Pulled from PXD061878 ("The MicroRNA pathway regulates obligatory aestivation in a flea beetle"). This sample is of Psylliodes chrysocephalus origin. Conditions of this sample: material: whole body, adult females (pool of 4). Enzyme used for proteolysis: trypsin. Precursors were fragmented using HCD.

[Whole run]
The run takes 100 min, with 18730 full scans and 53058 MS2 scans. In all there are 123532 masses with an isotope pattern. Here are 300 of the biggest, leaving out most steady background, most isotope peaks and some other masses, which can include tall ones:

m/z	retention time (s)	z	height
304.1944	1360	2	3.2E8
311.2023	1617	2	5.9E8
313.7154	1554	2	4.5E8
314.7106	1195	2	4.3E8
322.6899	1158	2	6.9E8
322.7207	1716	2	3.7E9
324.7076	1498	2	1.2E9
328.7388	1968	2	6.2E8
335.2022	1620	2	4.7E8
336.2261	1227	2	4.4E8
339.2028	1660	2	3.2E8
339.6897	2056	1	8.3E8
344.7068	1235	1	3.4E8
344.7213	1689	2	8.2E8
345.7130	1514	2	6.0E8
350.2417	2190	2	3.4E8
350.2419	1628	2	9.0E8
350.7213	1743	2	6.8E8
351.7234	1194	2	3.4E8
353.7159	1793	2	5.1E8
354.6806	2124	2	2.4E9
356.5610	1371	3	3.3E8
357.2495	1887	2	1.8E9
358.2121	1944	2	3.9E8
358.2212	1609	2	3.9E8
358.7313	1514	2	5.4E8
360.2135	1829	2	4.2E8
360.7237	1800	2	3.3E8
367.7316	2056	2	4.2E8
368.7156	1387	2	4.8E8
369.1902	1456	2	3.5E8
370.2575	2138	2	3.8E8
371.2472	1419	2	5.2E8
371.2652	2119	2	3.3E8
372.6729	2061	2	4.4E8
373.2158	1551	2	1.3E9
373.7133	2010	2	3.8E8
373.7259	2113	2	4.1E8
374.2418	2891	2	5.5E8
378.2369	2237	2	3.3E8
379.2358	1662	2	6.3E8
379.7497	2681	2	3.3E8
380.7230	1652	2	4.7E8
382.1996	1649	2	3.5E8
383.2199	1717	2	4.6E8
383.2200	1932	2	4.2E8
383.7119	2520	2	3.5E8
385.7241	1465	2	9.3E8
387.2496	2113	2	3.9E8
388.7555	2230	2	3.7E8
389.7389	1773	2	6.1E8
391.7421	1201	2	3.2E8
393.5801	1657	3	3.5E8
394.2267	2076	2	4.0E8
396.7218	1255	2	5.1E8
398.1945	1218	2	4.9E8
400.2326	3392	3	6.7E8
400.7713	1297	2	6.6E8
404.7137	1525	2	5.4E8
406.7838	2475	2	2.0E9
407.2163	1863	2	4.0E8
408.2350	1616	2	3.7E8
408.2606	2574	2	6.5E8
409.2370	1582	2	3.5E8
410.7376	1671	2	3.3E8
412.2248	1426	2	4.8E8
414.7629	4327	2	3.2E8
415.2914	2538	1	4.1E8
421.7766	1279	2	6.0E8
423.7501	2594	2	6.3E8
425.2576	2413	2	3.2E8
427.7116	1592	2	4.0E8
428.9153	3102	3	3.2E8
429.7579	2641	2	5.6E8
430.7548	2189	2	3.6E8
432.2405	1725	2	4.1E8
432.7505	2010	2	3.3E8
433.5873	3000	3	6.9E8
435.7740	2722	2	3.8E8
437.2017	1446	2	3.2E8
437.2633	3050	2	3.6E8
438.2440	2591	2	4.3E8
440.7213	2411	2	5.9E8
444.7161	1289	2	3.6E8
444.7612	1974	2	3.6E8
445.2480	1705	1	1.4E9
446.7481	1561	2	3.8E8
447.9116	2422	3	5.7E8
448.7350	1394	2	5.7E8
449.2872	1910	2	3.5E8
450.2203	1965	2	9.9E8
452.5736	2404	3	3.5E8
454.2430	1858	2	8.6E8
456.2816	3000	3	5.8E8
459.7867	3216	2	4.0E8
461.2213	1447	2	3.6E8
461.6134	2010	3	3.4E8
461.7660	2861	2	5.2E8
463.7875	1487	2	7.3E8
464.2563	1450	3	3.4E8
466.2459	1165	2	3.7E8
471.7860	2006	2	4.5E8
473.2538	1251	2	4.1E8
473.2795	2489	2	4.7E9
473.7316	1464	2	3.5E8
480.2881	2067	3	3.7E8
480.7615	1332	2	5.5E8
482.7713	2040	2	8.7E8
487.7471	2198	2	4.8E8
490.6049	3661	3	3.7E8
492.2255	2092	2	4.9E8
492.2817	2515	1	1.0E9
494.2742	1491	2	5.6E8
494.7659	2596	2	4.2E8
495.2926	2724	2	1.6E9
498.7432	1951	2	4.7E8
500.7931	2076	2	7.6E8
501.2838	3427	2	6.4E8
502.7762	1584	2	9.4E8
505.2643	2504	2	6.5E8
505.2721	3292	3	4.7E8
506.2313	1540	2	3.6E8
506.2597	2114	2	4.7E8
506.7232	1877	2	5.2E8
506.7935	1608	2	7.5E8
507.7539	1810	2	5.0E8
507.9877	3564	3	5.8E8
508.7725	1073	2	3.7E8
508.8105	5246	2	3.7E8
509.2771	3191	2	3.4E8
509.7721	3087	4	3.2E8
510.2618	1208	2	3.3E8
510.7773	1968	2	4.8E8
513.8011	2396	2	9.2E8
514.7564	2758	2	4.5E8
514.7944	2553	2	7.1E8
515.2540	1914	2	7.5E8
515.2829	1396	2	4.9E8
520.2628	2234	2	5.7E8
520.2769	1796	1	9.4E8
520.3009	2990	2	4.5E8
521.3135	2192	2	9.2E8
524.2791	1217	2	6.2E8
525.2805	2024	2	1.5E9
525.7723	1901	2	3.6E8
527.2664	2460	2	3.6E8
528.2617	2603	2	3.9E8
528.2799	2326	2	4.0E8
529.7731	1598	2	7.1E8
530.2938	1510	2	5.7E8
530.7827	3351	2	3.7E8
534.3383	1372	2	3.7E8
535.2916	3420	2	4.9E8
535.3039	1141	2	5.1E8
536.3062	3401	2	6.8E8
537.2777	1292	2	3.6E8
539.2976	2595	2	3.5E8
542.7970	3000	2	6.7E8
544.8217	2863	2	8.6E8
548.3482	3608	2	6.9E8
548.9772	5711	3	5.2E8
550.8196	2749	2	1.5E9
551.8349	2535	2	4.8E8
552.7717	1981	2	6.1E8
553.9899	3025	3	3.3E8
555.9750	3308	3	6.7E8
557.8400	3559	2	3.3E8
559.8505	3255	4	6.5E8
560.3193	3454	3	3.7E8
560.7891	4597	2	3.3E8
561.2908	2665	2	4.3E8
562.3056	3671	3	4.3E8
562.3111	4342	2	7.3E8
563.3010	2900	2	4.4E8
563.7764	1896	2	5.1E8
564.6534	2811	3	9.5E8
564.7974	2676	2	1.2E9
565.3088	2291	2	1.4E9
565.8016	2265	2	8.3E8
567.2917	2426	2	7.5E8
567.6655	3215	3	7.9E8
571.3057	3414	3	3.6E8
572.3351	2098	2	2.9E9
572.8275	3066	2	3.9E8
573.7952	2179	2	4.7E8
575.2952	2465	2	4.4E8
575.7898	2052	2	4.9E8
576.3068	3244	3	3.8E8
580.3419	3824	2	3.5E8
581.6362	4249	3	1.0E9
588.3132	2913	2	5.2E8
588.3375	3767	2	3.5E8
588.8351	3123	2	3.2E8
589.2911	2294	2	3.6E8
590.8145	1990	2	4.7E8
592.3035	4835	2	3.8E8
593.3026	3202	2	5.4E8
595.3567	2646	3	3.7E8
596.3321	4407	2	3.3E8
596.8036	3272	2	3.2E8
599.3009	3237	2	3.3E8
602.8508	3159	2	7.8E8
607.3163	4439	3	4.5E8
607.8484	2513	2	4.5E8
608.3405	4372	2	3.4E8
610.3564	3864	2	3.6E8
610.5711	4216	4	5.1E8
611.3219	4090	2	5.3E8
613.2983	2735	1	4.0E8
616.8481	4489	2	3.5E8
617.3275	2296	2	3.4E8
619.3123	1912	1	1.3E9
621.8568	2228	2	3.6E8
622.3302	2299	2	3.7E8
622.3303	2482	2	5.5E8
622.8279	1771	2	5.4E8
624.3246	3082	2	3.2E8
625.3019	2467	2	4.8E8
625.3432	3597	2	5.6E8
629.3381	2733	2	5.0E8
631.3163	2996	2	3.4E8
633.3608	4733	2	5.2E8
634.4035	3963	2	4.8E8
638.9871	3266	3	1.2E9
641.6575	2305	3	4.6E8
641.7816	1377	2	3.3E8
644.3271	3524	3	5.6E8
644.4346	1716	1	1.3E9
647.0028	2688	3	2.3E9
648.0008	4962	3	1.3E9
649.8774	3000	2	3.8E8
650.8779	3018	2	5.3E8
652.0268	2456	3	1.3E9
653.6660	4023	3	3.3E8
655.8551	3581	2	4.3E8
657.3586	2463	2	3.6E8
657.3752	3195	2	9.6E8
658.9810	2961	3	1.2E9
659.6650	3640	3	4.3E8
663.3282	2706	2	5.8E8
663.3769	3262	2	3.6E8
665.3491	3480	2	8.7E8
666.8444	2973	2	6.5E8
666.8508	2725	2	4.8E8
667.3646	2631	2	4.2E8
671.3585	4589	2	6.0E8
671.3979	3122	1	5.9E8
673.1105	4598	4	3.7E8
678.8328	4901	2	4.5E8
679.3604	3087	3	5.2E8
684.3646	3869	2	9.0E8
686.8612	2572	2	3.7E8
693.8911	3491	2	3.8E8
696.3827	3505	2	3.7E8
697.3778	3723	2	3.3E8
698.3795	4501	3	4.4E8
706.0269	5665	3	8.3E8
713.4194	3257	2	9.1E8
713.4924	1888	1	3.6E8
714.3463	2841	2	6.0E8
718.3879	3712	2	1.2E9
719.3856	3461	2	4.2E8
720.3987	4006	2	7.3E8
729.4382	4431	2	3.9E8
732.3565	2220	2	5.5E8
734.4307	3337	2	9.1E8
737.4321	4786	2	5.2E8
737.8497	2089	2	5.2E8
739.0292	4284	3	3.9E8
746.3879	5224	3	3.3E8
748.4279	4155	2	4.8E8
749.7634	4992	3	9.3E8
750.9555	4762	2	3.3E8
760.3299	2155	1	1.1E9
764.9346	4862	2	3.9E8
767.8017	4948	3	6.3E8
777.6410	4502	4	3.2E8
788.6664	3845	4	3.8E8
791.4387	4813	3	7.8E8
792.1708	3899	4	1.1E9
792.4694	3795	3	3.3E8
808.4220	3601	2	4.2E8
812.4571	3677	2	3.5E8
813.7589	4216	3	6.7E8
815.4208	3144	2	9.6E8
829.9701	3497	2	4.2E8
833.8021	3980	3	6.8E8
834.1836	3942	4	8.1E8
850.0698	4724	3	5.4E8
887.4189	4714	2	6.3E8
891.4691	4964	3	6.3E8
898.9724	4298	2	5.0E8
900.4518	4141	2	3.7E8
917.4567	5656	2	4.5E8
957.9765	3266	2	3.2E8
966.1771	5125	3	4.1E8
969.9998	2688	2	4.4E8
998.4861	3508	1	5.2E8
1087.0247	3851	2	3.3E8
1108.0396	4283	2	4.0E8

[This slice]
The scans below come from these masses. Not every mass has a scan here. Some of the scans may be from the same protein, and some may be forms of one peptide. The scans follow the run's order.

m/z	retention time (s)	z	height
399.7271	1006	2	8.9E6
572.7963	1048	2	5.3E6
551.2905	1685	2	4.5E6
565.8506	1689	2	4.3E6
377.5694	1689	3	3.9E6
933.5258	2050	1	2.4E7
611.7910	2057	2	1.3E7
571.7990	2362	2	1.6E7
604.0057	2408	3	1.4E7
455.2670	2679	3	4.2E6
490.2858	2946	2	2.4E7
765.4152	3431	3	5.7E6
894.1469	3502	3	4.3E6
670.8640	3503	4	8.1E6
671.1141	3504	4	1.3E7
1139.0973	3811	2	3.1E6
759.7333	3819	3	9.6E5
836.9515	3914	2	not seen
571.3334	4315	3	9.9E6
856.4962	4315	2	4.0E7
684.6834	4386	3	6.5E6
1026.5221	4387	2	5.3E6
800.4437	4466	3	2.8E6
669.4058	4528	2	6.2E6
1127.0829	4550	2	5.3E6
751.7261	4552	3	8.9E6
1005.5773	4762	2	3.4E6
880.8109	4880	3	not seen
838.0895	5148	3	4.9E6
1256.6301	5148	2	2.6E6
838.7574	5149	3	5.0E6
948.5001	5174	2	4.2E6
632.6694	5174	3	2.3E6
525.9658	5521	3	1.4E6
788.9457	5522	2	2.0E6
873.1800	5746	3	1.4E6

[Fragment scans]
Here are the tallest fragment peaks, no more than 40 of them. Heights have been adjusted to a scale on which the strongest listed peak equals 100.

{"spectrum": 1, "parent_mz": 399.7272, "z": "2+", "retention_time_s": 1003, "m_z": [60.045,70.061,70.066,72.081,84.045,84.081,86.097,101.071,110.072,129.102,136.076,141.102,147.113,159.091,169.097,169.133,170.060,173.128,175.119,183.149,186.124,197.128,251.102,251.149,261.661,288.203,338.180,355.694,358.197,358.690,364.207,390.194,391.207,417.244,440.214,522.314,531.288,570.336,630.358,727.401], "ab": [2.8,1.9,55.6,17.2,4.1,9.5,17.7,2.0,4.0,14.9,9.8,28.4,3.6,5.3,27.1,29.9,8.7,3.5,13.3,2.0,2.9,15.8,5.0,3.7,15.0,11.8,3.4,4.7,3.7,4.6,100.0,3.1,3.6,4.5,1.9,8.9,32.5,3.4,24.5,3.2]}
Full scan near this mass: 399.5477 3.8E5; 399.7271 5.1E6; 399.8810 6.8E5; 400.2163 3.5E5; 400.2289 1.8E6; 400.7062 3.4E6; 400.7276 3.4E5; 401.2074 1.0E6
Leading candidate: APVNELR
Posterior probability: 0.99
Peak annotations: Imm-P at 70.066 | Imm-V at 72.081 | Imm-E-H2O at 84.045 | Imm-L/I at 86.097 | a(2) at 141.102 | b(2) at 169.097 | internal PV-CO at 169.133 | y(1) at 175.119 | internal PV at 197.128 | y(2) at 288.203 | y(6)-NH3 2+ at 355.694 | y(6) 2+ at 364.207 | y(3) at 417.244 | internal PVNE at 440.214 | y(4) at 531.288 | y(5) at 630.358

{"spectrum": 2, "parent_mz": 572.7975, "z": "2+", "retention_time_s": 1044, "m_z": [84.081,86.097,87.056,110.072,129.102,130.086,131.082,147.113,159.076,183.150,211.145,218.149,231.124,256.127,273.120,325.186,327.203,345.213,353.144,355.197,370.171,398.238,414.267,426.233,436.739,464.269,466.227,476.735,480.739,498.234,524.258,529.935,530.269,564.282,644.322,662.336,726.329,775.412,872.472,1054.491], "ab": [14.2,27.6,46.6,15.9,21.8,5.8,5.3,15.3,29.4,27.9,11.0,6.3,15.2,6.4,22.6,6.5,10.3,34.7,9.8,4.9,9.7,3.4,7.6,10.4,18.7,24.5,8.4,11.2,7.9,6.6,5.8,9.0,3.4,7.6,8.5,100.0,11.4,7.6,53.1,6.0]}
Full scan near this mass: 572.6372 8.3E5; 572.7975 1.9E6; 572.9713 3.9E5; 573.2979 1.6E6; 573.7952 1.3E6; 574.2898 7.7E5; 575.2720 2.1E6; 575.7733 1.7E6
Leading candidate: TGNPIPTTSEK
Posterior probability: 0.99
Peak annotations: Imm-K-NH3 at 84.081 | Imm-L/I at 86.097 | Imm-N at 87.056 | y(1)-H2O at 129.102 | y(1)-NH3 at 130.086 | a(2) at 131.082 | y(1) at 147.113 | b(2) at 159.076 | internal PI-CO at 183.150 | internal PI at 211.145 | b(3) at 273.120 | internal NPI at 325.186 | b(4)-NH3 at 353.144 | b(4) at 370.171 | y(8) 2+ at 436.739 | b(5)-NH3 at 466.227 | p-NH3 2+ at 564.282 | y(6)-H2O at 644.322 | y(6) at 662.336 | y(7) at 775.412 | y(8) at 872.472

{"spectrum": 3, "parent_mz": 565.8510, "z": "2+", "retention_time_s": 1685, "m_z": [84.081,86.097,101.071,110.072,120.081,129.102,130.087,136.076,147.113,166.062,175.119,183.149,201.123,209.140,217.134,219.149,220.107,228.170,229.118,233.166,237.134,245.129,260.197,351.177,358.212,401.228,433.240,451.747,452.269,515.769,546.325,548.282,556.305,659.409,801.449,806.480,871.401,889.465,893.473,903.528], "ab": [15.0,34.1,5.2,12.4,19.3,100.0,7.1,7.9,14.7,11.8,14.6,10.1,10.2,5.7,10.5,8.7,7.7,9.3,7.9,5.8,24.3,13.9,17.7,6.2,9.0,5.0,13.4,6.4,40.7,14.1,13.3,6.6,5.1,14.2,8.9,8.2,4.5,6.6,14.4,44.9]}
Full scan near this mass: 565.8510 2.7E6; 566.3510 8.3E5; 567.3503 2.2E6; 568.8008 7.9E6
Leading candidate: KVPFIIGQTK
Posterior probability: 0.99
Peak annotations: Imm-K-NH3 at 84.081 | Imm-L/I at 86.097 | Imm-Q at 101.071 | Imm-F at 120.081 | y(1)-H2O at 129.102 | y(1)-NH3 at 130.087 | y(1) at 147.113 | b(2) at 228.170 | y(3)-H2O at 358.212 | y(4) at 433.240 | y(8) 2+ at 452.269 | y(5) at 546.325 | y(6) at 659.409 | y(7) at 806.480 | y(8) at 903.528

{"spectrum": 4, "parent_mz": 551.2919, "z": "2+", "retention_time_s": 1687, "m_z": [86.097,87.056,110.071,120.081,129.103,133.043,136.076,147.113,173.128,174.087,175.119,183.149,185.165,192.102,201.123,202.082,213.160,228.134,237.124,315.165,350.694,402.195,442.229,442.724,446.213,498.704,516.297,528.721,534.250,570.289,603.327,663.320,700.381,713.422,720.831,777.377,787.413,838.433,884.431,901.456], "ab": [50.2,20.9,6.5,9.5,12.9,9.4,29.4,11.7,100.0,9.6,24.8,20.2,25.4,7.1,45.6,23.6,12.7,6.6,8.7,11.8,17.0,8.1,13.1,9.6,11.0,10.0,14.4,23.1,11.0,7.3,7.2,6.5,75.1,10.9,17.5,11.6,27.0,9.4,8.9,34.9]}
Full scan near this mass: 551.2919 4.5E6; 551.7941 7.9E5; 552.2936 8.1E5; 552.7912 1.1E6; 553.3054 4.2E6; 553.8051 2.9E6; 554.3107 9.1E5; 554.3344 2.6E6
Leading candidate: SLNSPSPLMR
Posterior probability: 0.99
Peak annotations: Imm-L/I at 86.097 | Imm-N at 87.056 | a(2) at 173.128 | internal NS-CO at 174.087 | y(1) at 175.119 | b(2) at 201.123 | internal NS at 202.082 | internal LN at 228.134 | b(3) at 315.165 | y(6) 2+ at 350.694 | b(4) at 402.195 | y(8)-H2O 2+ at 442.229 | y(4) at 516.297 | y(5) at 603.327 | y(6) at 700.381 | y(7) at 787.413 | y(8)-NH3 at 884.431 | y(8) at 901.456

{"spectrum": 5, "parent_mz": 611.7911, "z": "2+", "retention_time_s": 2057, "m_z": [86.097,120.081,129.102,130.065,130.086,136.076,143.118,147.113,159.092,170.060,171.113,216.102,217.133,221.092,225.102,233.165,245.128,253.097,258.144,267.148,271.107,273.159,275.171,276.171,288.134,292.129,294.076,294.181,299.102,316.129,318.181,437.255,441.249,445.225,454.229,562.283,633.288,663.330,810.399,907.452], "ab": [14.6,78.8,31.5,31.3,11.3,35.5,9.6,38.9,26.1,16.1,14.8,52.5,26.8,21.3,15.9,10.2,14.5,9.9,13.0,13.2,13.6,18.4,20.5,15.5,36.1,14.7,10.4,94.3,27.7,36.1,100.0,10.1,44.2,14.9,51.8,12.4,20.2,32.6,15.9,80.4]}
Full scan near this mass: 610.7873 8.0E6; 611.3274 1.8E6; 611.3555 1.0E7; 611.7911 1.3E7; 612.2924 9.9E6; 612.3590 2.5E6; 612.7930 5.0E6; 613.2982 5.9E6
Leading candidate: WEPFTTADQK
Posterior probability: 0.99
Peak annotations: Imm-F at 120.081 | y(1)-H2O at 129.102 | y(1)-NH3 at 130.086 | y(1) at 147.113 | Imm-W at 159.092 | internal PF-CO at 217.133 | internal PF at 245.128 | y(2)-NH3 at 258.144 | y(2) at 275.171 | a(2) at 288.134 | b(2) at 316.129 | y(8)-H2O 2+ at 445.225 | y(8) 2+ at 454.229 | y(5) at 562.283 | internal PFTTAD at 633.288 | y(6) at 663.330 | y(7) at 810.399 | y(8) at 907.452

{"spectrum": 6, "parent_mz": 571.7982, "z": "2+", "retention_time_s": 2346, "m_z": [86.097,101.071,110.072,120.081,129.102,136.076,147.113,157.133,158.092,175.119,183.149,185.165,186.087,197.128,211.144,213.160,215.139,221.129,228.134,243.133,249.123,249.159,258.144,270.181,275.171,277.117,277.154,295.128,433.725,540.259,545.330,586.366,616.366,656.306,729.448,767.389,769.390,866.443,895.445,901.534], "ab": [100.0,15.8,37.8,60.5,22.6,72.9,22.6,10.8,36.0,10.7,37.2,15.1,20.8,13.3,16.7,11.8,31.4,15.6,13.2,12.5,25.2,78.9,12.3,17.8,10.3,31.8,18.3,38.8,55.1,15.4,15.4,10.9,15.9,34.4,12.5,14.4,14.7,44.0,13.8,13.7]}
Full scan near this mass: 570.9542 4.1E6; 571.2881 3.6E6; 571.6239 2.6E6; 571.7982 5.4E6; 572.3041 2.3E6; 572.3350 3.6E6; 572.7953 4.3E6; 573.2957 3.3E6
Leading candidate: LYPLSMYQK
Posterior probability: 0.99
Peak annotations: Imm-L/I at 86.097 | Imm-Q at 101.071 | y(1)-H2O at 129.102 | Imm-Y at 136.076 | y(1) at 147.113 | internal PL-CO at 183.149 | internal PL at 211.144 | a(2) at 249.159 | y(2)-NH3 at 258.144 | y(2) at 275.171 | b(2) at 277.154 | y(7) 2+ at 433.725 | y(5) at 656.306 | y(6) at 769.390 | y(7) at 866.443

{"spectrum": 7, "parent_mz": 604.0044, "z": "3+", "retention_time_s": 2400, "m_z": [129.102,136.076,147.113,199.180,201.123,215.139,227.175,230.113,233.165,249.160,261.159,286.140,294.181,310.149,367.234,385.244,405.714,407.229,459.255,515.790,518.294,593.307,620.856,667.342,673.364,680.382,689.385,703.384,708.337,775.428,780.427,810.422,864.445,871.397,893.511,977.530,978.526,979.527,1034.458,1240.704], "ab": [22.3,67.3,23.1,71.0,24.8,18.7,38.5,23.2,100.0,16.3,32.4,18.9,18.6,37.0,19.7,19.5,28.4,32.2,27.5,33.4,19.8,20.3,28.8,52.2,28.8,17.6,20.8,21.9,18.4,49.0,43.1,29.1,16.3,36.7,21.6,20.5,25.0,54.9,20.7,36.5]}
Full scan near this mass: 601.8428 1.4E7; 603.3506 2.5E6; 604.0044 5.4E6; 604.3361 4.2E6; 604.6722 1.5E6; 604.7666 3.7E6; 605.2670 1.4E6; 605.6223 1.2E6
Leading candidate: FLTAHPIHLITSGQFK
Posterior probability: 0.99
Peak annotations: y(1)-H2O at 129.102 | y(1) at 147.113 | internal LI-CO at 199.180 | internal LT at 215.139 | internal LI at 227.175 | a(2) at 233.165 | b(2) at 261.159 | y(2) at 294.181 | internal TAH at 310.149 | b(8) 2+ at 459.255 | b(9) 2+ at 515.790 | y(11) 2+ at 620.856 | y(6) at 667.342 | y(12)-H2O 2+ at 680.382 | y(12) 2+ at 689.385 | y(14) 2+ at 775.428 | y(8) at 893.511 | y(11) at 1240.704

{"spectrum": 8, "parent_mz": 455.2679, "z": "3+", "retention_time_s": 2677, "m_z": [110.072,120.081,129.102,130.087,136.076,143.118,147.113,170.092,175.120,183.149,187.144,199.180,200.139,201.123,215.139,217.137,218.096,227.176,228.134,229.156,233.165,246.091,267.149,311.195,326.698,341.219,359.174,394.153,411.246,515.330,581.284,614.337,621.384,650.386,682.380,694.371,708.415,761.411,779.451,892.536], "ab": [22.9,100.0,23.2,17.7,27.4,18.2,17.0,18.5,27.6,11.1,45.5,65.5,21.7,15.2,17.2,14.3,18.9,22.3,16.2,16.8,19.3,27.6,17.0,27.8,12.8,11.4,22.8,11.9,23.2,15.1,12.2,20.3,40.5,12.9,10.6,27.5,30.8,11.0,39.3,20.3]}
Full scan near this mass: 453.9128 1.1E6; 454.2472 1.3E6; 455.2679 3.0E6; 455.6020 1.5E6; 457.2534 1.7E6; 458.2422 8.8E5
Leading candidate: LLNMLASPIVHR
Posterior probability: 0.99
Peak annotations: Imm-H at 110.072 | y(1) at 175.120 | a(2) at 199.180 | b(2) at 227.176 | y(5) 2+ at 311.195 | b(3) at 341.219 | internal LNM at 359.174 | y(3) at 411.246 | y(5) at 621.384 | y(6) at 708.415 | y(7) at 779.451 | y(8) at 892.536

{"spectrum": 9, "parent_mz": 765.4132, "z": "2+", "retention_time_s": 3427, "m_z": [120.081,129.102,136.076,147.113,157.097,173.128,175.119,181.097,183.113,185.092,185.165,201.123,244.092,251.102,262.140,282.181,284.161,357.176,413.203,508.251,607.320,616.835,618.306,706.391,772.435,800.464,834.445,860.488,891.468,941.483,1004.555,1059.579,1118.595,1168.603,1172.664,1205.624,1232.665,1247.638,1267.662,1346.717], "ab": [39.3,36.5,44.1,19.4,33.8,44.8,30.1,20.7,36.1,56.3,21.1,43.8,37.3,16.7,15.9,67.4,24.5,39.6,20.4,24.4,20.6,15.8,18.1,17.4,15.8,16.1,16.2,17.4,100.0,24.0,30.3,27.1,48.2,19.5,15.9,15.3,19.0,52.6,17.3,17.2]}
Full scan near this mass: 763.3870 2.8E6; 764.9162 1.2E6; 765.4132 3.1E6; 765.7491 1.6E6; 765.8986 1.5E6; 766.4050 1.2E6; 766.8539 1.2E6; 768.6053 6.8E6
Leading candidate: NELLSSITTANPLR selected as M+1
Posterior probability: 0.60
Peak annotations: y(1) at 175.119 | b(2) at 244.092 | b(3) at 357.176 | y(7) at 772.435 | b(9)-H2O at 941.483 | y(10) at 1059.579 | y(11) at 1172.664

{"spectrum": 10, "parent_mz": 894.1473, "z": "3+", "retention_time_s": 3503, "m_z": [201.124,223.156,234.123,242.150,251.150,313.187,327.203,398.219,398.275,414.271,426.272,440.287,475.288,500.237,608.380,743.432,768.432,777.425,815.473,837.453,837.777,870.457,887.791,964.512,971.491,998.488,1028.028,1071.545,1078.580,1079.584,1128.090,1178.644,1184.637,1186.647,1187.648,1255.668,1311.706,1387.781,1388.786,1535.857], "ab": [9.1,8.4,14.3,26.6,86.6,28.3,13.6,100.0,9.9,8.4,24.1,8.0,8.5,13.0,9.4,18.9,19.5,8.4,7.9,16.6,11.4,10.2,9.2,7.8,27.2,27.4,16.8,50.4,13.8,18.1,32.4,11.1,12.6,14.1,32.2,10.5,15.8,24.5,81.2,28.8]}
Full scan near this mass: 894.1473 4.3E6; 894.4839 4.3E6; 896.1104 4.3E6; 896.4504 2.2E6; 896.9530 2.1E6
Leading candidate: AVAALLSISDADKNPHLNEFVSQIK
Posterior probability: 0.99
Peak annotations: b(3) at 242.150 | b(4) at 313.187 | a(5) at 398.275 | b(5) at 426.272 | y(4) at 475.288 | b(7)-H2O at 608.380 | y(13) 2+ at 777.425 | y(15) 2+ at 870.457 | y(8) at 964.512 | y(17) 2+ at 971.491 | y(18) 2+ at 1028.028 | y(19) 2+ at 1071.545 | y(20) 2+ at 1128.090 | y(21) 2+ at 1184.637 | y(11) at 1311.706
Probable co-eluting peptide: IHFPLVTYAPVISAEK (2+, m/z 893.00): b(2) at 251.150 | b(3) at 398.219 | y(7) at 743.432 | y(10) at 1078.580 | y(13) at 1387.781

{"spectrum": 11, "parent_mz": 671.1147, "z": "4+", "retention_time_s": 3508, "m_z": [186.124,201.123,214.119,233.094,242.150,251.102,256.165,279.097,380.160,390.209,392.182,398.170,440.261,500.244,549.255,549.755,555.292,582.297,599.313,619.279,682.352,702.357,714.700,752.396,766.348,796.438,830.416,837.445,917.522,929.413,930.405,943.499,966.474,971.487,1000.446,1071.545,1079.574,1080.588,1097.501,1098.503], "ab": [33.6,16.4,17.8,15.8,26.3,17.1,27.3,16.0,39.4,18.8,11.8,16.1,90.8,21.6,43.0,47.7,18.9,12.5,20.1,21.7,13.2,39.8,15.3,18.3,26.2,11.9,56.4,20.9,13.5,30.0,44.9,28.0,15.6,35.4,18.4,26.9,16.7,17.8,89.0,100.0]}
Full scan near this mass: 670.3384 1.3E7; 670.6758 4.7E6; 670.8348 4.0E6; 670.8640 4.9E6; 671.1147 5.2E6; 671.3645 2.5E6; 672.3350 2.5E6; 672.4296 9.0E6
Leading candidate: AVAALLSISDADKNPHLNEFVSQIK selected as M+1
Posterior probability: 0.25
Peak annotations: b(3) at 242.150 | y(10)-NH3 2+ at 599.313 | y(19) 3+ at 714.700 | y(20) 3+ at 752.396 | y(23) 3+ at 837.445 | y(17) 2+ at 971.487 | y(19) 2+ at 1071.545

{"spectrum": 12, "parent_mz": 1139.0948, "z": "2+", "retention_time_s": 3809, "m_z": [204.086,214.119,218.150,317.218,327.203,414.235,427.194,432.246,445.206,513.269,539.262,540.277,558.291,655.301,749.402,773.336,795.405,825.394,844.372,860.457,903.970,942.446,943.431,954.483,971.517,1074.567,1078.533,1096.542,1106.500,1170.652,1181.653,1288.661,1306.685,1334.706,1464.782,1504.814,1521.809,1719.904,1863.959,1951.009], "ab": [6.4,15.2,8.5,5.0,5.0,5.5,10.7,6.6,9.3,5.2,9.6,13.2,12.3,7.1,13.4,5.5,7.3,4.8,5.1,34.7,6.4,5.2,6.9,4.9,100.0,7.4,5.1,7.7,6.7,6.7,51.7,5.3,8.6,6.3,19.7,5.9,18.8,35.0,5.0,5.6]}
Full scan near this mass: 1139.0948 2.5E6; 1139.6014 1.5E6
Leading candidate: AAALSGSPTGPWPIPSNQLDVAK
Posterior probability: 0.99
Peak annotations: b(3) at 214.119 | y(2) at 218.150 | y(3) at 317.218 | b(4) at 327.203 | b(5) at 414.235 | internal PSNQ at 427.194 | y(4) at 432.246 | internal PTGPW at 539.262 | b(7)-H2O at 540.277 | b(7) at 558.291 | internal PSNQLD at 655.301 | b(10)-H2O at 795.405 | y(16) 2+ at 860.457 | y(17) 2+ at 903.970 | y(9)-NH3 at 954.483 | y(9) at 971.517 | b(12)-H2O at 1078.533 | b(12) at 1096.542 | y(11) at 1181.653 | b(14)-H2O at 1288.661 | b(14) at 1306.685 | y(13) at 1464.782 | y(14) at 1521.809 | y(16) at 1719.904 | y(18) at 1863.959 | y(19) at 1951.009

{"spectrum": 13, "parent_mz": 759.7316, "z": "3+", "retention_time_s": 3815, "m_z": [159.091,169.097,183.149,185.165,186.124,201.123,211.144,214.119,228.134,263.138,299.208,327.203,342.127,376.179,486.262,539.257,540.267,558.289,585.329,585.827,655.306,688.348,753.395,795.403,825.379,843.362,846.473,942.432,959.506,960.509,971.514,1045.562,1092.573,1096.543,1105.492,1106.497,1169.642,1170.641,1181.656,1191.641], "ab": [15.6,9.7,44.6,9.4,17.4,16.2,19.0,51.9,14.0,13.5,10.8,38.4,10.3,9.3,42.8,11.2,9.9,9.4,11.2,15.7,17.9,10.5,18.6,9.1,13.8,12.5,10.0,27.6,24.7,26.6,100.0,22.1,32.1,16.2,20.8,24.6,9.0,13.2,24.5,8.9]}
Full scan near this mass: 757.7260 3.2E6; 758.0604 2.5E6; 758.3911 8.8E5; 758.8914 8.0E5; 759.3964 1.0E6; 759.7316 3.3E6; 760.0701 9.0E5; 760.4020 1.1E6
The same neutral mass as scan 12, at another charge and at about the same time. Shared peaks include that scan's b(3), b(4), b(7), b(12), y(9) and y(11).
Leading candidate: AAALSGSPTGPWPIPSNQLDVAK
Posterior probability: 0.60
Peak annotations: Imm-W at 159.091 | internal PI-CO at 183.149 | a(3) at 186.124 | y(2)-NH3 at 201.123 | internal PI at 211.144 | b(3) at 214.119 | y(3)-H2O at 299.208 | b(4) at 327.203 | y(9) 2+ at 486.262 | b(7) at 558.289 | internal PSNQLD at 655.306 | b(10)-H2O at 795.403 | y(9) at 971.514 | b(12) at 1096.543 | y(11) at 1181.656

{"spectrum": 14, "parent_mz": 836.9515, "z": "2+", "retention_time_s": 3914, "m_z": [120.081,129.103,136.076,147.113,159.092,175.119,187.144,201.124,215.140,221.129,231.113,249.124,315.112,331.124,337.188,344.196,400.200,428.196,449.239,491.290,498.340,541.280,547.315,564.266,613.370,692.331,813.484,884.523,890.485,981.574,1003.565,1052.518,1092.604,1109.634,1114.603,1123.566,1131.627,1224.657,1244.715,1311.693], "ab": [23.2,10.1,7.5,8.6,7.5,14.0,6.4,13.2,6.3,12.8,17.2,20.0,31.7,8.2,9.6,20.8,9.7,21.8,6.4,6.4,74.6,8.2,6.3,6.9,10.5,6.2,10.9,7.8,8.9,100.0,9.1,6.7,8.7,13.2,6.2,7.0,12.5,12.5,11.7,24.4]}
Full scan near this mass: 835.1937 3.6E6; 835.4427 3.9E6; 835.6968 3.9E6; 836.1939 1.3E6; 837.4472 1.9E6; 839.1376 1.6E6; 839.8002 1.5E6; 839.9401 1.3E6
Leading candidate: FTISDQPASIDPLLR
Posterior probability: 0.99
Peak annotations: Imm-F at 120.081 | y(1) at 175.119 | internal TI-CO at 187.144 | internal IS at 201.124 | internal TI at 215.140 | a(2) at 221.129 | b(2)-H2O at 231.113 | b(2) at 249.124 | internal SDQ at 331.124 | b(3)-H2O at 344.196 | b(4) at 449.239 | y(9) 2+ at 491.290 | y(4) at 498.340 | b(5) at 564.266 | y(5) at 613.370 | b(6) at 692.331 | y(7) at 813.484 | y(8) at 884.523 | y(9) at 981.574 | y(10)-NH3 at 1092.604 | y(10) at 1109.634 | y(11) at 1224.657 | y(12) at 1311.693

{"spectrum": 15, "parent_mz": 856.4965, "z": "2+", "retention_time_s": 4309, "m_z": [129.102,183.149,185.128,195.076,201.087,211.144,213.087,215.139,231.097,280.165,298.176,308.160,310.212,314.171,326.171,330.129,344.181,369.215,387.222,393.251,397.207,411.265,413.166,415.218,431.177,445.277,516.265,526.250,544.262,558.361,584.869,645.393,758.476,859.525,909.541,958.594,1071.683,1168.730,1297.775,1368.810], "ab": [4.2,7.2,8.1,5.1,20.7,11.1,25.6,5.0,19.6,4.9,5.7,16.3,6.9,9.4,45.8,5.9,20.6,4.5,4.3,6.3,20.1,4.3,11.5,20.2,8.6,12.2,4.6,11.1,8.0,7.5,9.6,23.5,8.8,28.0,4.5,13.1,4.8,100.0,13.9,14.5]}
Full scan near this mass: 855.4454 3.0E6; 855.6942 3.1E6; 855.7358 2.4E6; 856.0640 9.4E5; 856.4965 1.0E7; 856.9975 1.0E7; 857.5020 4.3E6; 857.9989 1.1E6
Leading candidate: ETIAEPLVTISLGQIK
Posterior probability: 0.99
Peak annotations: y(1)-H2O at 129.102 | internal PL-CO at 183.149 | internal IA at 185.128 | internal AE at 201.087 | internal PL at 211.144 | b(2)-H2O at 213.087 | internal TI at 215.139 | b(2) at 231.097 | internal PLV at 310.212 | internal IAE at 314.171 | b(3)-H2O at 326.171 | b(3) at 344.181 | a(4) at 387.222 | b(4)-H2O at 397.207 | b(4) at 415.218 | y(4) at 445.277 | a(5) at 516.265 | b(5)-H2O at 526.250 | b(5) at 544.262 | y(5) at 558.361 | y(11) 2+ at 584.869 | y(6) at 645.393 | y(7) at 758.476 | y(8) at 859.525 | y(9) at 958.594 | y(10) at 1071.683 | y(11) at 1168.730 | y(12) at 1297.775 | y(13) at 1368.810

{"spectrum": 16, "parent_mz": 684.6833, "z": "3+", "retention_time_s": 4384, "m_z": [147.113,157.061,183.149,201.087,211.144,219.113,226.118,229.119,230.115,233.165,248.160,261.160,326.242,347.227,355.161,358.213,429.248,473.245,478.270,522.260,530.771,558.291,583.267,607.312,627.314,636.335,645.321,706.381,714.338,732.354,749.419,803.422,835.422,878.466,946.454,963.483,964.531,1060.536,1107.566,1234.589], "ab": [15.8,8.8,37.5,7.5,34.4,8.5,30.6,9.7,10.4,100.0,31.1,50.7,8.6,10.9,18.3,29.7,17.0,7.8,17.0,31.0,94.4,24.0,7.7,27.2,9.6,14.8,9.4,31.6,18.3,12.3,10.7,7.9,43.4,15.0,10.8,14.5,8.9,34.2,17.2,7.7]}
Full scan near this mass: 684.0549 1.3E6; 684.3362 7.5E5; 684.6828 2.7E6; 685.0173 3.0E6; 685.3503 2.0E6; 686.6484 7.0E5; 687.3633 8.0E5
Leading candidate: LFPLFAESSPQEVEMVTK
Posterior probability: 0.99
Peak annotations: y(1) at 147.113 | internal PL-CO at 183.149 | internal AE at 201.087 | internal PL at 211.144 | internal FA at 219.113 | internal PQ at 226.118 | internal EV at 229.119 | a(2) at 233.165 | y(2) at 248.160 | b(2) at 261.160 | y(3) at 347.227 | internal PQE at 355.161 | b(3) at 358.213 | internal PLFA at 429.248 | y(4) at 478.270 | y(9)-NH3 2+ at 522.260 | y(9) 2+ at 530.771 | internal PLFAE at 558.291 | y(5) at 607.312 | internal PLFAES at 645.321 | y(6) at 706.381 | y(7) at 835.422 | y(8)-NH3 at 946.454 | y(8) at 963.483 | y(9) at 1060.536 | y(11) at 1234.589

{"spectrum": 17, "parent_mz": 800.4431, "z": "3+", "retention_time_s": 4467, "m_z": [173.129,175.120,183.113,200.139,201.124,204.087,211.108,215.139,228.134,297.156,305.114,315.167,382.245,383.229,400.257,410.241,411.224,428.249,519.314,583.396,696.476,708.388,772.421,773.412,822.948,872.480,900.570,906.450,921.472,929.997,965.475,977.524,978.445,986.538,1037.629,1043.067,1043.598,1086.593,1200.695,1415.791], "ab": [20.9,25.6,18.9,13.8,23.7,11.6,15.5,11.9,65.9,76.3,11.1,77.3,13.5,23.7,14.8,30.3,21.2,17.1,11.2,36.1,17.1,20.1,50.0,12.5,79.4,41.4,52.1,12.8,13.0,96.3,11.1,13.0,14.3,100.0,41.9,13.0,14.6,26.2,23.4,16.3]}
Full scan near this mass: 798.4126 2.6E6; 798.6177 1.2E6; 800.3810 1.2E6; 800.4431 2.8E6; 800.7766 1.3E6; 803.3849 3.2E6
Leading candidate: LNSIIDVTGASQYHGFLPVLVR
Posterior probability: 0.99
Peak annotations: internal SI-CO at 173.129 | y(1) at 175.120 | internal SI-H2O at 183.113 | a(2) at 200.139 | internal SI at 201.124 | b(2)-NH3 at 211.108 | b(2) at 228.134 | b(3)-H2O at 297.156 | b(3) at 315.167 | a(4) at 400.257 | b(4)-H2O at 410.241 | b(4)-NH3 at 411.224 | b(4) at 428.249 | y(9) 2+ at 519.314 | y(5) at 583.396 | y(6) at 696.476 | y(12) 2+ at 708.388 | y(14) 2+ at 772.421 | y(15) 2+ at 822.948 | y(16) 2+ at 872.480 | y(8) at 900.570 | y(17)-NH3 2+ at 921.472 | y(17) 2+ at 929.997 | y(18)-H2O 2+ at 977.524 | y(18) 2+ at 986.538 | y(9) at 1037.629 | y(19) 2+ at 1043.067 | y(20) 2+ at 1086.593 | y(10) at 1200.695 | y(12) at 1415.791

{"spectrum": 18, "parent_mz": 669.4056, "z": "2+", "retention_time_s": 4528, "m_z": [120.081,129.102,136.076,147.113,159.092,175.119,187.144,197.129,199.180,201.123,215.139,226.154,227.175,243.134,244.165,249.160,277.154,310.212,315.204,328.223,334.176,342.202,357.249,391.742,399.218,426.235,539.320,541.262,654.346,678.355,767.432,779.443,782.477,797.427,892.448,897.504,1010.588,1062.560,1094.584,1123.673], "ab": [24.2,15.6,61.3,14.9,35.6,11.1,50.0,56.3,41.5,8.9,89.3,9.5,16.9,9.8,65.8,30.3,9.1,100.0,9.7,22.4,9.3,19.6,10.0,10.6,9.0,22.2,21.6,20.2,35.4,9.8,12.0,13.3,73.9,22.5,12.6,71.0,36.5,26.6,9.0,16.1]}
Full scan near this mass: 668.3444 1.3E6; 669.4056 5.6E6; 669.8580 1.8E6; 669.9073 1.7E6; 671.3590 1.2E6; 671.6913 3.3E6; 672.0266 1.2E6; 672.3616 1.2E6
Leading candidate: LTLIDPTNLLPK
Posterior probability: 0.99
Peak annotations: y(1)-H2O at 129.102 | y(1) at 147.113 | a(2) at 187.144 | b(2)-H2O at 197.129 | internal LI-CO at 199.180 | b(2) at 215.139 | y(2)-H2O at 226.154 | internal LI at 227.175 | y(2) at 244.165 | b(3)-H2O at 310.212 | b(3) at 328.223 | internal LID at 342.202 | y(3) at 357.249 | y(7) 2+ at 391.742 | internal PTNL at 426.235 | internal PTNLL at 539.320 | y(7) at 782.477 | y(8) at 897.504 | y(9) at 1010.588 | y(10) at 1123.673
Probable co-eluting peptide: YLGLDVFDQLR (2+, m/z 669.86): y(1) at 175.119 | b(2) at 277.154 | b(3) at 334.176 | y(5) at 678.355 | y(7) at 892.448 | y(9) at 1062.560

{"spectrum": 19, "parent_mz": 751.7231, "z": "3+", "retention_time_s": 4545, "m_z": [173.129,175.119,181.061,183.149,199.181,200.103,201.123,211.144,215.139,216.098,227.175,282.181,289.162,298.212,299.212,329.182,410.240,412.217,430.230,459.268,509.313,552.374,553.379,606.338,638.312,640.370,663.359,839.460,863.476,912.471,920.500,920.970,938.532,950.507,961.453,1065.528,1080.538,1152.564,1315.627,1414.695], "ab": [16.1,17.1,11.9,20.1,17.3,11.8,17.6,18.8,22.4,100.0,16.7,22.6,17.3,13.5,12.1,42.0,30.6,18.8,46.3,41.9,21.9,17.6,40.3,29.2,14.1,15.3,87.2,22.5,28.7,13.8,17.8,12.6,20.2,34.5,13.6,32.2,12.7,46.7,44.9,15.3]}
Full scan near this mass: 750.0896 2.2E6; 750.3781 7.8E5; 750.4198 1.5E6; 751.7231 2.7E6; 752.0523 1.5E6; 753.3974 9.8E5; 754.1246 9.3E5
Leading candidate: SQLTPLAQVYSDSLSGFGINR
Posterior probability: 0.99
Peak annotations: internal SL-CO at 173.129 | y(1) at 175.119 | internal PL-CO at 183.149 | internal AQ at 200.103 | internal SL at 201.123 | internal PL at 211.144 | internal LT at 215.139 | b(2) at 216.098 | internal PLA at 282.181 | y(2) at 289.162 | b(3) at 329.182 | internal PLAQ at 410.240 | b(4)-H2O at 412.217 | b(4) at 430.230 | y(4) at 459.268 | internal PLAQV at 509.313 | y(5) at 606.338 | b(6) at 640.370 | y(6) at 663.359 | b(8) at 839.460 | y(8) at 863.476 | y(17) 2+ at 912.471 | b(9) at 938.532 | y(9) at 950.507 | y(10) at 1065.528 | y(11) at 1152.564 | y(12) at 1315.627 | y(13) at 1414.695

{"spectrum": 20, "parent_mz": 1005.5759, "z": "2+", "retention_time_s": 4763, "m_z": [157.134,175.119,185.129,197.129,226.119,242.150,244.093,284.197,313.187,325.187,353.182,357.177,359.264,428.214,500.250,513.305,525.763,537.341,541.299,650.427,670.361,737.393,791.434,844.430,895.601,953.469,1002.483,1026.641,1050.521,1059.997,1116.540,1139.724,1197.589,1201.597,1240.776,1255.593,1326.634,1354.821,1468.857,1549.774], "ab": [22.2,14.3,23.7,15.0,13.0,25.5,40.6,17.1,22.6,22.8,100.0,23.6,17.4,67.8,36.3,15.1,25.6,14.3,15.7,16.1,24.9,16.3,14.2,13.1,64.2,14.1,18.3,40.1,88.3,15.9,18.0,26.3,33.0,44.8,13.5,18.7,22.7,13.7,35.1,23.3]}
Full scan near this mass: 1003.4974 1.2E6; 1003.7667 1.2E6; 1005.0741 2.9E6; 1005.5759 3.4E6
Leading candidate: ALQDINNTIMPQVLVLVK selected as M+1
Posterior probability: 0.99
Peak annotations: a(2) at 157.134 | b(2) at 185.129 | b(3) at 313.187 | internal PQV at 325.187 | internal LQD at 357.177 | y(3) at 359.264 | b(4) at 428.214 | a(5) at 513.305 | internal PQVLV at 537.341 | b(5) at 541.299 | internal PQVLVL at 650.427 | y(8) at 895.601 | y(9) at 1026.641 | y(10) at 1139.724 | y(11) at 1240.776 | y(12) at 1354.821 | y(13) at 1468.857

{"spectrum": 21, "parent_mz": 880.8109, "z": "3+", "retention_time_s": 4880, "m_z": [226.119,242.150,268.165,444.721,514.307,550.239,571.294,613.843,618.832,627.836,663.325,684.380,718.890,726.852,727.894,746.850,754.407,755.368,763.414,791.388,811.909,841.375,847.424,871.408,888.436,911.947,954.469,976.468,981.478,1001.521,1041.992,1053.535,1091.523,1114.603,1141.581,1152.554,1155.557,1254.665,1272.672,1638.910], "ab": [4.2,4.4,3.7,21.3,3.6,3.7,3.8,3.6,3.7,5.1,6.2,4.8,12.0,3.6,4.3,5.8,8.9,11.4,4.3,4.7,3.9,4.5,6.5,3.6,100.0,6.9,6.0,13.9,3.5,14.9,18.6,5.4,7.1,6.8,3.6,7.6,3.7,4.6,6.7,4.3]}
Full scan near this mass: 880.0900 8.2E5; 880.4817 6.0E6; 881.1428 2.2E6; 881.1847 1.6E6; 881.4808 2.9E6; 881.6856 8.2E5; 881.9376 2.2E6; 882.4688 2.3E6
Leading candidate: FGPVLQAFHGSILSALLPQLC[+57.0215]SQR selected as M+1
Posterior probability: 0.90
Peak annotations: internal PQ at 226.119 | internal LQ at 242.150 | y(7) 2+ at 444.721 | b(5) at 514.307 | y(4) at 550.239 | b(11) 2+ at 571.294 | b(12)-H2O 2+ at 618.832 | b(12) 2+ at 627.836 | y(5) at 663.325 | b(13) 2+ at 684.380 | b(14)-H2O 2+ at 718.890 | b(14) 2+ at 727.894 | b(15)-H2O 2+ at 754.407 | b(15) 2+ at 763.414 | y(6) at 791.388 | y(7)-NH3 at 871.408 | y(7) at 888.436 | y(8) at 1001.521 | y(9) at 1114.603 | b(11) at 1141.581 | b(12) at 1254.665 | y(11) at 1272.672 | b(16) at 1638.910

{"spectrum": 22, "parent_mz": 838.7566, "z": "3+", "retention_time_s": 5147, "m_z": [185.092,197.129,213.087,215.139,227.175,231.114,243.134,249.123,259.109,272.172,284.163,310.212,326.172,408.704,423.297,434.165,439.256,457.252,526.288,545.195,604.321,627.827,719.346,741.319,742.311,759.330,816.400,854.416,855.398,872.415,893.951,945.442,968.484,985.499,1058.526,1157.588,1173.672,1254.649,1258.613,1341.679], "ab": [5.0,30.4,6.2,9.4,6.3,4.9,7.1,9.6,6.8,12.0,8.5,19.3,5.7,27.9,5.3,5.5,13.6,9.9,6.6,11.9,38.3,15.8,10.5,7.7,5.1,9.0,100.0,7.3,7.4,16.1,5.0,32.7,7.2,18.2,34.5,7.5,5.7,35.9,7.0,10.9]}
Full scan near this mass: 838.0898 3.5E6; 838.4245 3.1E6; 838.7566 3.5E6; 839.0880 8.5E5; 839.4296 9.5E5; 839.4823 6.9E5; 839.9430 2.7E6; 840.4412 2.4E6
Leading candidate: EFGNDPVLIWSPVIEPDFGQPR selected as M+2
Posterior probability: 0.99
Peak annotations: internal SP at 185.092 | internal PV at 197.129 | internal DP at 213.087 | internal IE-CO at 215.139 | internal LI at 227.175 | internal IE at 243.134 | a(2) at 249.123 | b(2)-H2O at 259.109 | y(2) at 272.172 | internal SPV at 284.163 | internal PVL at 310.212 | y(7) 2+ at 408.704 | internal PVLI at 423.297 | internal FGND at 434.165 | internal PVIE at 439.256 | y(4) at 457.252 | b(5)-H2O at 545.195 | y(5) at 604.321 | y(11) 2+ at 627.827 | y(6) at 719.346 | b(7)-H2O at 741.319 | b(7)-NH3 at 742.311 | b(7) at 759.330 | y(7) at 816.400 | b(8) at 872.415 | y(8) at 945.442 | b(9) at 985.499 | y(9) at 1058.526 | y(10) at 1157.588 | y(11) at 1254.649 | b(11) at 1258.613 | y(12) at 1341.679

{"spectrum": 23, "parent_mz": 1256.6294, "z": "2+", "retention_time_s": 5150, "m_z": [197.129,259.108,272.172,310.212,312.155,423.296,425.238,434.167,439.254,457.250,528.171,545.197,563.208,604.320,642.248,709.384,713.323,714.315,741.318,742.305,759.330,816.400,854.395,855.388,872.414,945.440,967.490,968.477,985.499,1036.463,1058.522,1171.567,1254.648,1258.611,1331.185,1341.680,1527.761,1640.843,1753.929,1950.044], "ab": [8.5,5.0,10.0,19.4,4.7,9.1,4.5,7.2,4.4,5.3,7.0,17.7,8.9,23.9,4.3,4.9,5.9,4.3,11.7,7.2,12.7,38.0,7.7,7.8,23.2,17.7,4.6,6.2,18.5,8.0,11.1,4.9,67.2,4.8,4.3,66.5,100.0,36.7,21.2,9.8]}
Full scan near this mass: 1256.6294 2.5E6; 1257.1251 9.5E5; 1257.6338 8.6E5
Leading candidate: EFGNDPVLIWSPVIEPDFGQPR
Posterior probability: 0.99
Peak annotations: internal PV at 197.129 | b(2)-H2O at 259.108 | y(2) at 272.172 | internal PVL at 310.212 | internal DPV at 312.155 | internal PVLI at 423.296 | internal DPVL at 425.238 | internal FGND at 434.167 | internal PVIE at 439.254 | y(4) at 457.250 | b(5)-H2O at 545.197 | b(5) at 563.208 | y(5) at 604.320 | b(6)-H2O at 642.248 | b(7)-H2O at 741.318 | b(7)-NH3 at 742.305 | b(7) at 759.330 | y(7) at 816.400 | b(8)-NH3 at 855.388 | b(8) at 872.414 | y(8) at 945.440 | b(9)-H2O at 967.490 | b(9)-NH3 at 968.477 | b(9) at 985.499 | y(9) at 1058.522 | y(11) at 1254.648 | b(11) at 1258.611 | y(12) at 1341.680 | y(13) at 1527.761 | y(14) at 1640.843 | y(15) at 1753.929 | y(17) at 1950.044

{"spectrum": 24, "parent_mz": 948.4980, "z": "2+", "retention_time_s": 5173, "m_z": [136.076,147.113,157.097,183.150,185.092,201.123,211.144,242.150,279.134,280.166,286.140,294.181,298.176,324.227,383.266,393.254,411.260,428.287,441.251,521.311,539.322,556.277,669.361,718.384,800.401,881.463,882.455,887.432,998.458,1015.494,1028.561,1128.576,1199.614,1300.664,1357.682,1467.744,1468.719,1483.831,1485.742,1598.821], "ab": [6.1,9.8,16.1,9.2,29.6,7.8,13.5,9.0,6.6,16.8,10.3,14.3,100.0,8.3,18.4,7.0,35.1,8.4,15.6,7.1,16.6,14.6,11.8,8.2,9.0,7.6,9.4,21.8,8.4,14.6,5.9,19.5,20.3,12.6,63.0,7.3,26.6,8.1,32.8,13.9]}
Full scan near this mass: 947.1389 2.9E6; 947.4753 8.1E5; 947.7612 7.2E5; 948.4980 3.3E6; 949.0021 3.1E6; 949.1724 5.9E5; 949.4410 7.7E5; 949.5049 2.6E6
Leading candidate: SPLLQGTALQSMLDFFK
Posterior probability: 0.99
Peak annotations: y(1) at 147.113 | a(2) at 157.097 | internal PL-CO at 183.150 | b(2) at 185.092 | internal PL at 211.144 | internal LQ at 242.150 | b(3)-H2O at 280.166 | y(2) at 294.181 | b(3) at 298.176 | internal PLL at 324.227 | a(4) at 383.266 | b(4) at 411.260 | y(3) at 441.251 | b(5)-H2O at 521.311 | b(5) at 539.322 | y(4) at 556.277 | y(5) at 669.361 | y(6) at 800.401 | y(7) at 887.432 | y(8)-NH3 at 998.458 | y(8) at 1015.494 | y(9) at 1128.576 | y(10) at 1199.614 | y(11) at 1300.664 | y(12) at 1357.682 | y(13)-NH3 at 1468.719 | y(13) at 1485.742 | y(14) at 1598.821

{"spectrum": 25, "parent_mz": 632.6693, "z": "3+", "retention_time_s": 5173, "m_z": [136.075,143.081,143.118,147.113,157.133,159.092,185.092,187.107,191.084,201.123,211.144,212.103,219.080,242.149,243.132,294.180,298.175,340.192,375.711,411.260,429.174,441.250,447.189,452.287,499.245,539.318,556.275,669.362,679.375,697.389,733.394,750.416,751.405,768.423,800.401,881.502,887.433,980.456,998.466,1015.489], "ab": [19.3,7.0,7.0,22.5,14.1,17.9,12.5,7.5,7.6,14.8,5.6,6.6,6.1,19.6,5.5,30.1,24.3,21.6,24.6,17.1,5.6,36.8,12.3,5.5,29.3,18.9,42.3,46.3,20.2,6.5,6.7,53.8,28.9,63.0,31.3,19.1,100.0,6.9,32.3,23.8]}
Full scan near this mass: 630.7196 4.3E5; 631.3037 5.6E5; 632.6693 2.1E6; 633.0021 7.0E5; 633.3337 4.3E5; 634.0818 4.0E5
Same neutral mass as scan 24, at another charge and at about the same time. The peaks in common include scan 24's y(1), y(2), y(3), y(4), y(5), y(6), y(7) and y(8).
Leading candidate: SPLLQGTALQSMLDFFK
Posterior probability: 0.99
Peak annotations: y(1) at 147.113 | b(2) at 185.092 | internal SM-CO at 191.084 | internal PL at 211.144 | internal SM at 219.080 | internal LQ at 242.149 | y(2) at 294.180 | b(3) at 298.175 | b(4) at 411.260 | y(3) at 441.250 | internal SMLD at 447.189 | internal PLLQ at 452.287 | y(8)-H2O 2+ at 499.245 | b(5) at 539.318 | y(4) at 556.275 | y(5) at 669.362 | b(7)-H2O at 679.375 | b(7) at 697.389 | b(8)-H2O at 750.416 | b(8)-NH3 at 751.405 | b(8) at 768.423 | y(6) at 800.401 | b(9) at 881.502 | y(7) at 887.433 | y(8)-NH3 at 998.466 | y(8) at 1015.489

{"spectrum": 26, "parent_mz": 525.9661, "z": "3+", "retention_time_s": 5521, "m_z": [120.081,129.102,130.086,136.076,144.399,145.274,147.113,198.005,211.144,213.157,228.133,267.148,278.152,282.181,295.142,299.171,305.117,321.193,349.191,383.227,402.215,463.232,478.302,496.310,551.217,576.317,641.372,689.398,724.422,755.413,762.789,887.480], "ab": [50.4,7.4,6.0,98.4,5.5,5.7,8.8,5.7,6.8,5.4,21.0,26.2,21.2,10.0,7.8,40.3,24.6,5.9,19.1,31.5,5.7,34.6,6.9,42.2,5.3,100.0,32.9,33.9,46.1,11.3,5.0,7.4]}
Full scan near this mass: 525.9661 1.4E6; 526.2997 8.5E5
Leading candidate: TPIALIDYILNAMK
Posterior probability: 0.99
Peak annotations: y(1)-H2O at 129.102 | y(1)-NH3 at 130.086 | Imm-Y at 136.076 | y(1) at 147.113 | internal PI at 211.144 | internal LN at 228.133 | y(2) at 278.152 | internal PIA at 282.181 | internal LNA at 299.171 | y(3) at 349.191 | b(4) at 383.227 | y(4) at 463.232 | b(5)-H2O at 478.302 | b(5) at 496.310 | y(5) at 576.317 | y(6) at 689.398 | b(7) at 724.422 | b(8) at 887.480

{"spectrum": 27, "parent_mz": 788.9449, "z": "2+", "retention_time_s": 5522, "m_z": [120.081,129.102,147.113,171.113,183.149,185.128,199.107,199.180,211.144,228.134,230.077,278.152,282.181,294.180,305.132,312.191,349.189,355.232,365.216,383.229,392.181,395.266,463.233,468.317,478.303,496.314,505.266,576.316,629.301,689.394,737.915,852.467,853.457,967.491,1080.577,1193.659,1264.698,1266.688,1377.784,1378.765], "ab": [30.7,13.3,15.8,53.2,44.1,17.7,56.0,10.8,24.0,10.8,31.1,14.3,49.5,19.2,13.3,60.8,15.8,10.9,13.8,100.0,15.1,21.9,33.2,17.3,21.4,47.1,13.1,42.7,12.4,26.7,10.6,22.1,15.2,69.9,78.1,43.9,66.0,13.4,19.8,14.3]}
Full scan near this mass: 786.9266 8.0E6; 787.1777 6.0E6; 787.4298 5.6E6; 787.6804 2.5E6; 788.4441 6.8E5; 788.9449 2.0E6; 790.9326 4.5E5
Leading candidate: TPIALIDYILNAMK selected as M+1
Posterior probability: 0.99
Peak annotations: y(1)-H2O at 129.102 | y(1) at 147.113 | a(2) at 171.113 | internal PI-CO at 183.149 | internal IA at 185.128 | b(2) at 199.107 | internal PI at 211.144 | internal LN at 228.134 | y(2) at 278.152 | internal PIA at 282.181 | b(3)-H2O at 294.180 | b(3) at 312.191 | y(3) at 349.189 | a(4) at 355.232 | b(4)-H2O at 365.216 | b(4) at 383.229 | internal IDY at 392.181 | internal PIAL at 395.266 | y(4) at 463.233 | a(5) at 468.317 | b(5)-H2O at 478.303 | b(5) at 496.314 | internal LIDY at 505.266 | y(5) at 576.316 | y(6) at 689.394 | y(13) 2+ at 737.915 | y(7) at 852.467 | y(8) at 967.491 | y(9) at 1080.577 | y(10) at 1193.659 | y(11) at 1264.698 | y(12) at 1377.784

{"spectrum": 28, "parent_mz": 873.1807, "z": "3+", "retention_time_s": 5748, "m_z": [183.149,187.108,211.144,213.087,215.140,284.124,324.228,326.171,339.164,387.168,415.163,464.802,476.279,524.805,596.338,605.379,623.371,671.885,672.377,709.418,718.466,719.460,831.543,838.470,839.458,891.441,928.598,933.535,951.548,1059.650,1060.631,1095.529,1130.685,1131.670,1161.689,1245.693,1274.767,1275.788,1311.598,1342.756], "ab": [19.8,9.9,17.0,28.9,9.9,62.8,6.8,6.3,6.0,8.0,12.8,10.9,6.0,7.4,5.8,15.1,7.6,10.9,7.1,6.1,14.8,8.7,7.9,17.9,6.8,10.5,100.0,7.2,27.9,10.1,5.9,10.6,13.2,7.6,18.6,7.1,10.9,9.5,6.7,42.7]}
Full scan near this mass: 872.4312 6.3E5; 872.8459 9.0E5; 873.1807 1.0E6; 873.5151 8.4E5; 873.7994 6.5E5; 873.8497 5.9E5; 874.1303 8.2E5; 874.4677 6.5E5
Leading candidate: IAGSPLGIELPILPDAMPILGLFLR selected as M+1
Posterior probability: 0.99
Peak annotations: internal PL-CO at 183.149 | internal PL at 211.144 | internal PD at 213.087 | internal PDA at 284.124 | internal LPI at 324.228 | internal LPD at 326.171 | internal PDAM at 415.163 | y(8) 2+ at 464.802 | b(7) at 596.338 | y(5) at 605.379 | y(12) 2+ at 671.885 | b(8) at 709.418 | y(6) at 718.466 | y(7) at 831.543 | b(9) at 838.470 | y(8) at 928.598 | b(10)-H2O at 933.535 | b(10) at 951.548 | y(9) at 1059.650 | y(10) at 1130.685 | b(12) at 1161.689 | y(11) at 1245.693 | b(13) at 1274.767 | y(12) at 1342.756

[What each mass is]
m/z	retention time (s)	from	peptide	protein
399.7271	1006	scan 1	APVNELR	Carboxylic ester hydrolase (A0A9P0CPX3)
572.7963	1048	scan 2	TGNPIPTTSEK	Carboxylic ester hydrolase (A0A9P0CPX3)
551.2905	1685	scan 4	SLNSPSPLMR	Uncharacterized protein (A0A9P0G9U7)
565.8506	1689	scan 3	KVPFIIGQTK	Carboxylic ester hydrolase (A0A9P0CPX3)
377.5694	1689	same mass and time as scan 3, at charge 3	KVPFIIGQTK	Carboxylic ester hydrolase (A0A9P0CPX3)
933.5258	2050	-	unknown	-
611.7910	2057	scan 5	WEPFTTADQK	Carboxylic ester hydrolase (A0A9P0CPX3)
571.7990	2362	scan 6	LYPLSMYQK	Carboxylic ester hydrolase (A0A9P0CPX3)
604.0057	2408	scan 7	FLTAHPIHLITSGQFK	Carboxylic ester hydrolase (A0A9P0CPX3)
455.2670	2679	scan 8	LLNMLASPIVHR	HECT-type E3 ubiquitin transferase (A0A9P0G604)
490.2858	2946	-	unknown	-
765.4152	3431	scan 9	NELLSSITTANPLR selected as M+1 (uncertain)	HECT-type E3 ubiquitin transferase (A0A9P0G604), if the peptide is right
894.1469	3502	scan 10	AVAALLSISDADKNPHLNEFVSQIK	Uncharacterized protein (A0A9P0G9U7)
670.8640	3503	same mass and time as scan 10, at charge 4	AVAALLSISDADKNPHLNEFVSQIK	Uncharacterized protein (A0A9P0G9U7)
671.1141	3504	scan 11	AVAALLSISDADKNPHLNEFVSQIK selected as M+1 (only a guess)	Uncharacterized protein (A0A9P0G9U7), if the peptide is right
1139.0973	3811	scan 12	AAALSGSPTGPWPIPSNQLDVAK	Carboxylic ester hydrolase (A0A9P0CPX3)
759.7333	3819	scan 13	AAALSGSPTGPWPIPSNQLDVAK (uncertain)	Carboxylic ester hydrolase (A0A9P0CPX3), if the peptide is right
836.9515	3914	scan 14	FTISDQPASIDPLLR	Uncharacterized protein (A0A9P0G9U7)
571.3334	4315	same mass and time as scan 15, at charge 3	ETIAEPLVTISLGQIK	Carboxylic ester hydrolase (A0A9P0CPX3)
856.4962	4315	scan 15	ETIAEPLVTISLGQIK	Carboxylic ester hydrolase (A0A9P0CPX3)
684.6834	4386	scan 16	LFPLFAESSPQEVEMVTK	Carboxylic ester hydrolase (A0A9P0CPX3)
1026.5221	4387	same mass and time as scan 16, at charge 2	LFPLFAESSPQEVEMVTK	Carboxylic ester hydrolase (A0A9P0CPX3)
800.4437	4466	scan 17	LNSIIDVTGASQYHGFLPVLVR	HECT-type E3 ubiquitin transferase (A0A9P0G604)
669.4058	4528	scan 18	LTLIDPTNLLPK	Uncharacterized protein (A0A9P0G9U7)
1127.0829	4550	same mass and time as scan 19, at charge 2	SQLTPLAQVYSDSLSGFGINR	Carboxylic ester hydrolase (A0A9P0CPX3)
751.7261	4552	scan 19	SQLTPLAQVYSDSLSGFGINR	Carboxylic ester hydrolase (A0A9P0CPX3)
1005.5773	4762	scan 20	ALQDINNTIMPQVLVLVK selected as M+1	Uncharacterized protein (A0A9P0G9U7)
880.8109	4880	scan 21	FGPVLQAFHGSILSALLPQLC[+57.0215]SQR selected as M+1	Uncharacterized protein (A0A9P0G9U7)
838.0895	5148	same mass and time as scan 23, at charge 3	EFGNDPVLIWSPVIEPDFGQPR	Carboxylic ester hydrolase (A0A9P0CPX3)
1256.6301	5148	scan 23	EFGNDPVLIWSPVIEPDFGQPR	Carboxylic ester hydrolase (A0A9P0CPX3)
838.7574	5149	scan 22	EFGNDPVLIWSPVIEPDFGQPR selected as M+2	Carboxylic ester hydrolase (A0A9P0CPX3)
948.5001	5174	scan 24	SPLLQGTALQSMLDFFK	Uncharacterized protein (A0A9P0G9U7)
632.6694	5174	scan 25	SPLLQGTALQSMLDFFK	Uncharacterized protein (A0A9P0G9U7)
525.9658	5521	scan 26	TPIALIDYILNAMK	HECT-type E3 ubiquitin transferase (A0A9P0G604)
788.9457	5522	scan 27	TPIALIDYILNAMK selected as M+1	HECT-type E3 ubiquitin transferase (A0A9P0G604)
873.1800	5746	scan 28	IAGSPLGIELPILPDAMPILGLFLR selected as M+1	Uncharacterized protein (A0A9P0G9U7)

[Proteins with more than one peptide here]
- Scans 1, 2, 3, 5, 6, 7, 12, 15, 16, 19, 22 and 23: 11 peptides of Carboxylic ester hydrolase (PSYICH_LOCUS3171, A0A9P0CPX3). These scans cover residues 22-37, 60-66, 231-253, 290-337, 398-418, 473-490, 501-511, 517-526 and 551-559 of its 564 residues. Scan 13 may belong here too.
- Scans 4, 10, 14, 18, 20, 21, 24, 25 and 28: 8 peptides of Uncharacterized protein (PSYICH_LOCUS4608, A0A9P0G9U7). These scans cover residues 2042-2065, 2458-2482, 2548-2582, 2787-2798, 2802-2811, 2820-2834 and 2979-3003 of its 3032 residues. Scan 11 may belong here too.
- Scans 8, 17, 26 and 27: 3 peptides of HECT-type E3 ubiquitin transferase (PSYICH_LOCUS4427, A0A9P0G604). These scans cover residues 355-376, 849-862 and 3382-3393 of its 4210 residues. Scan 9 may belong here too.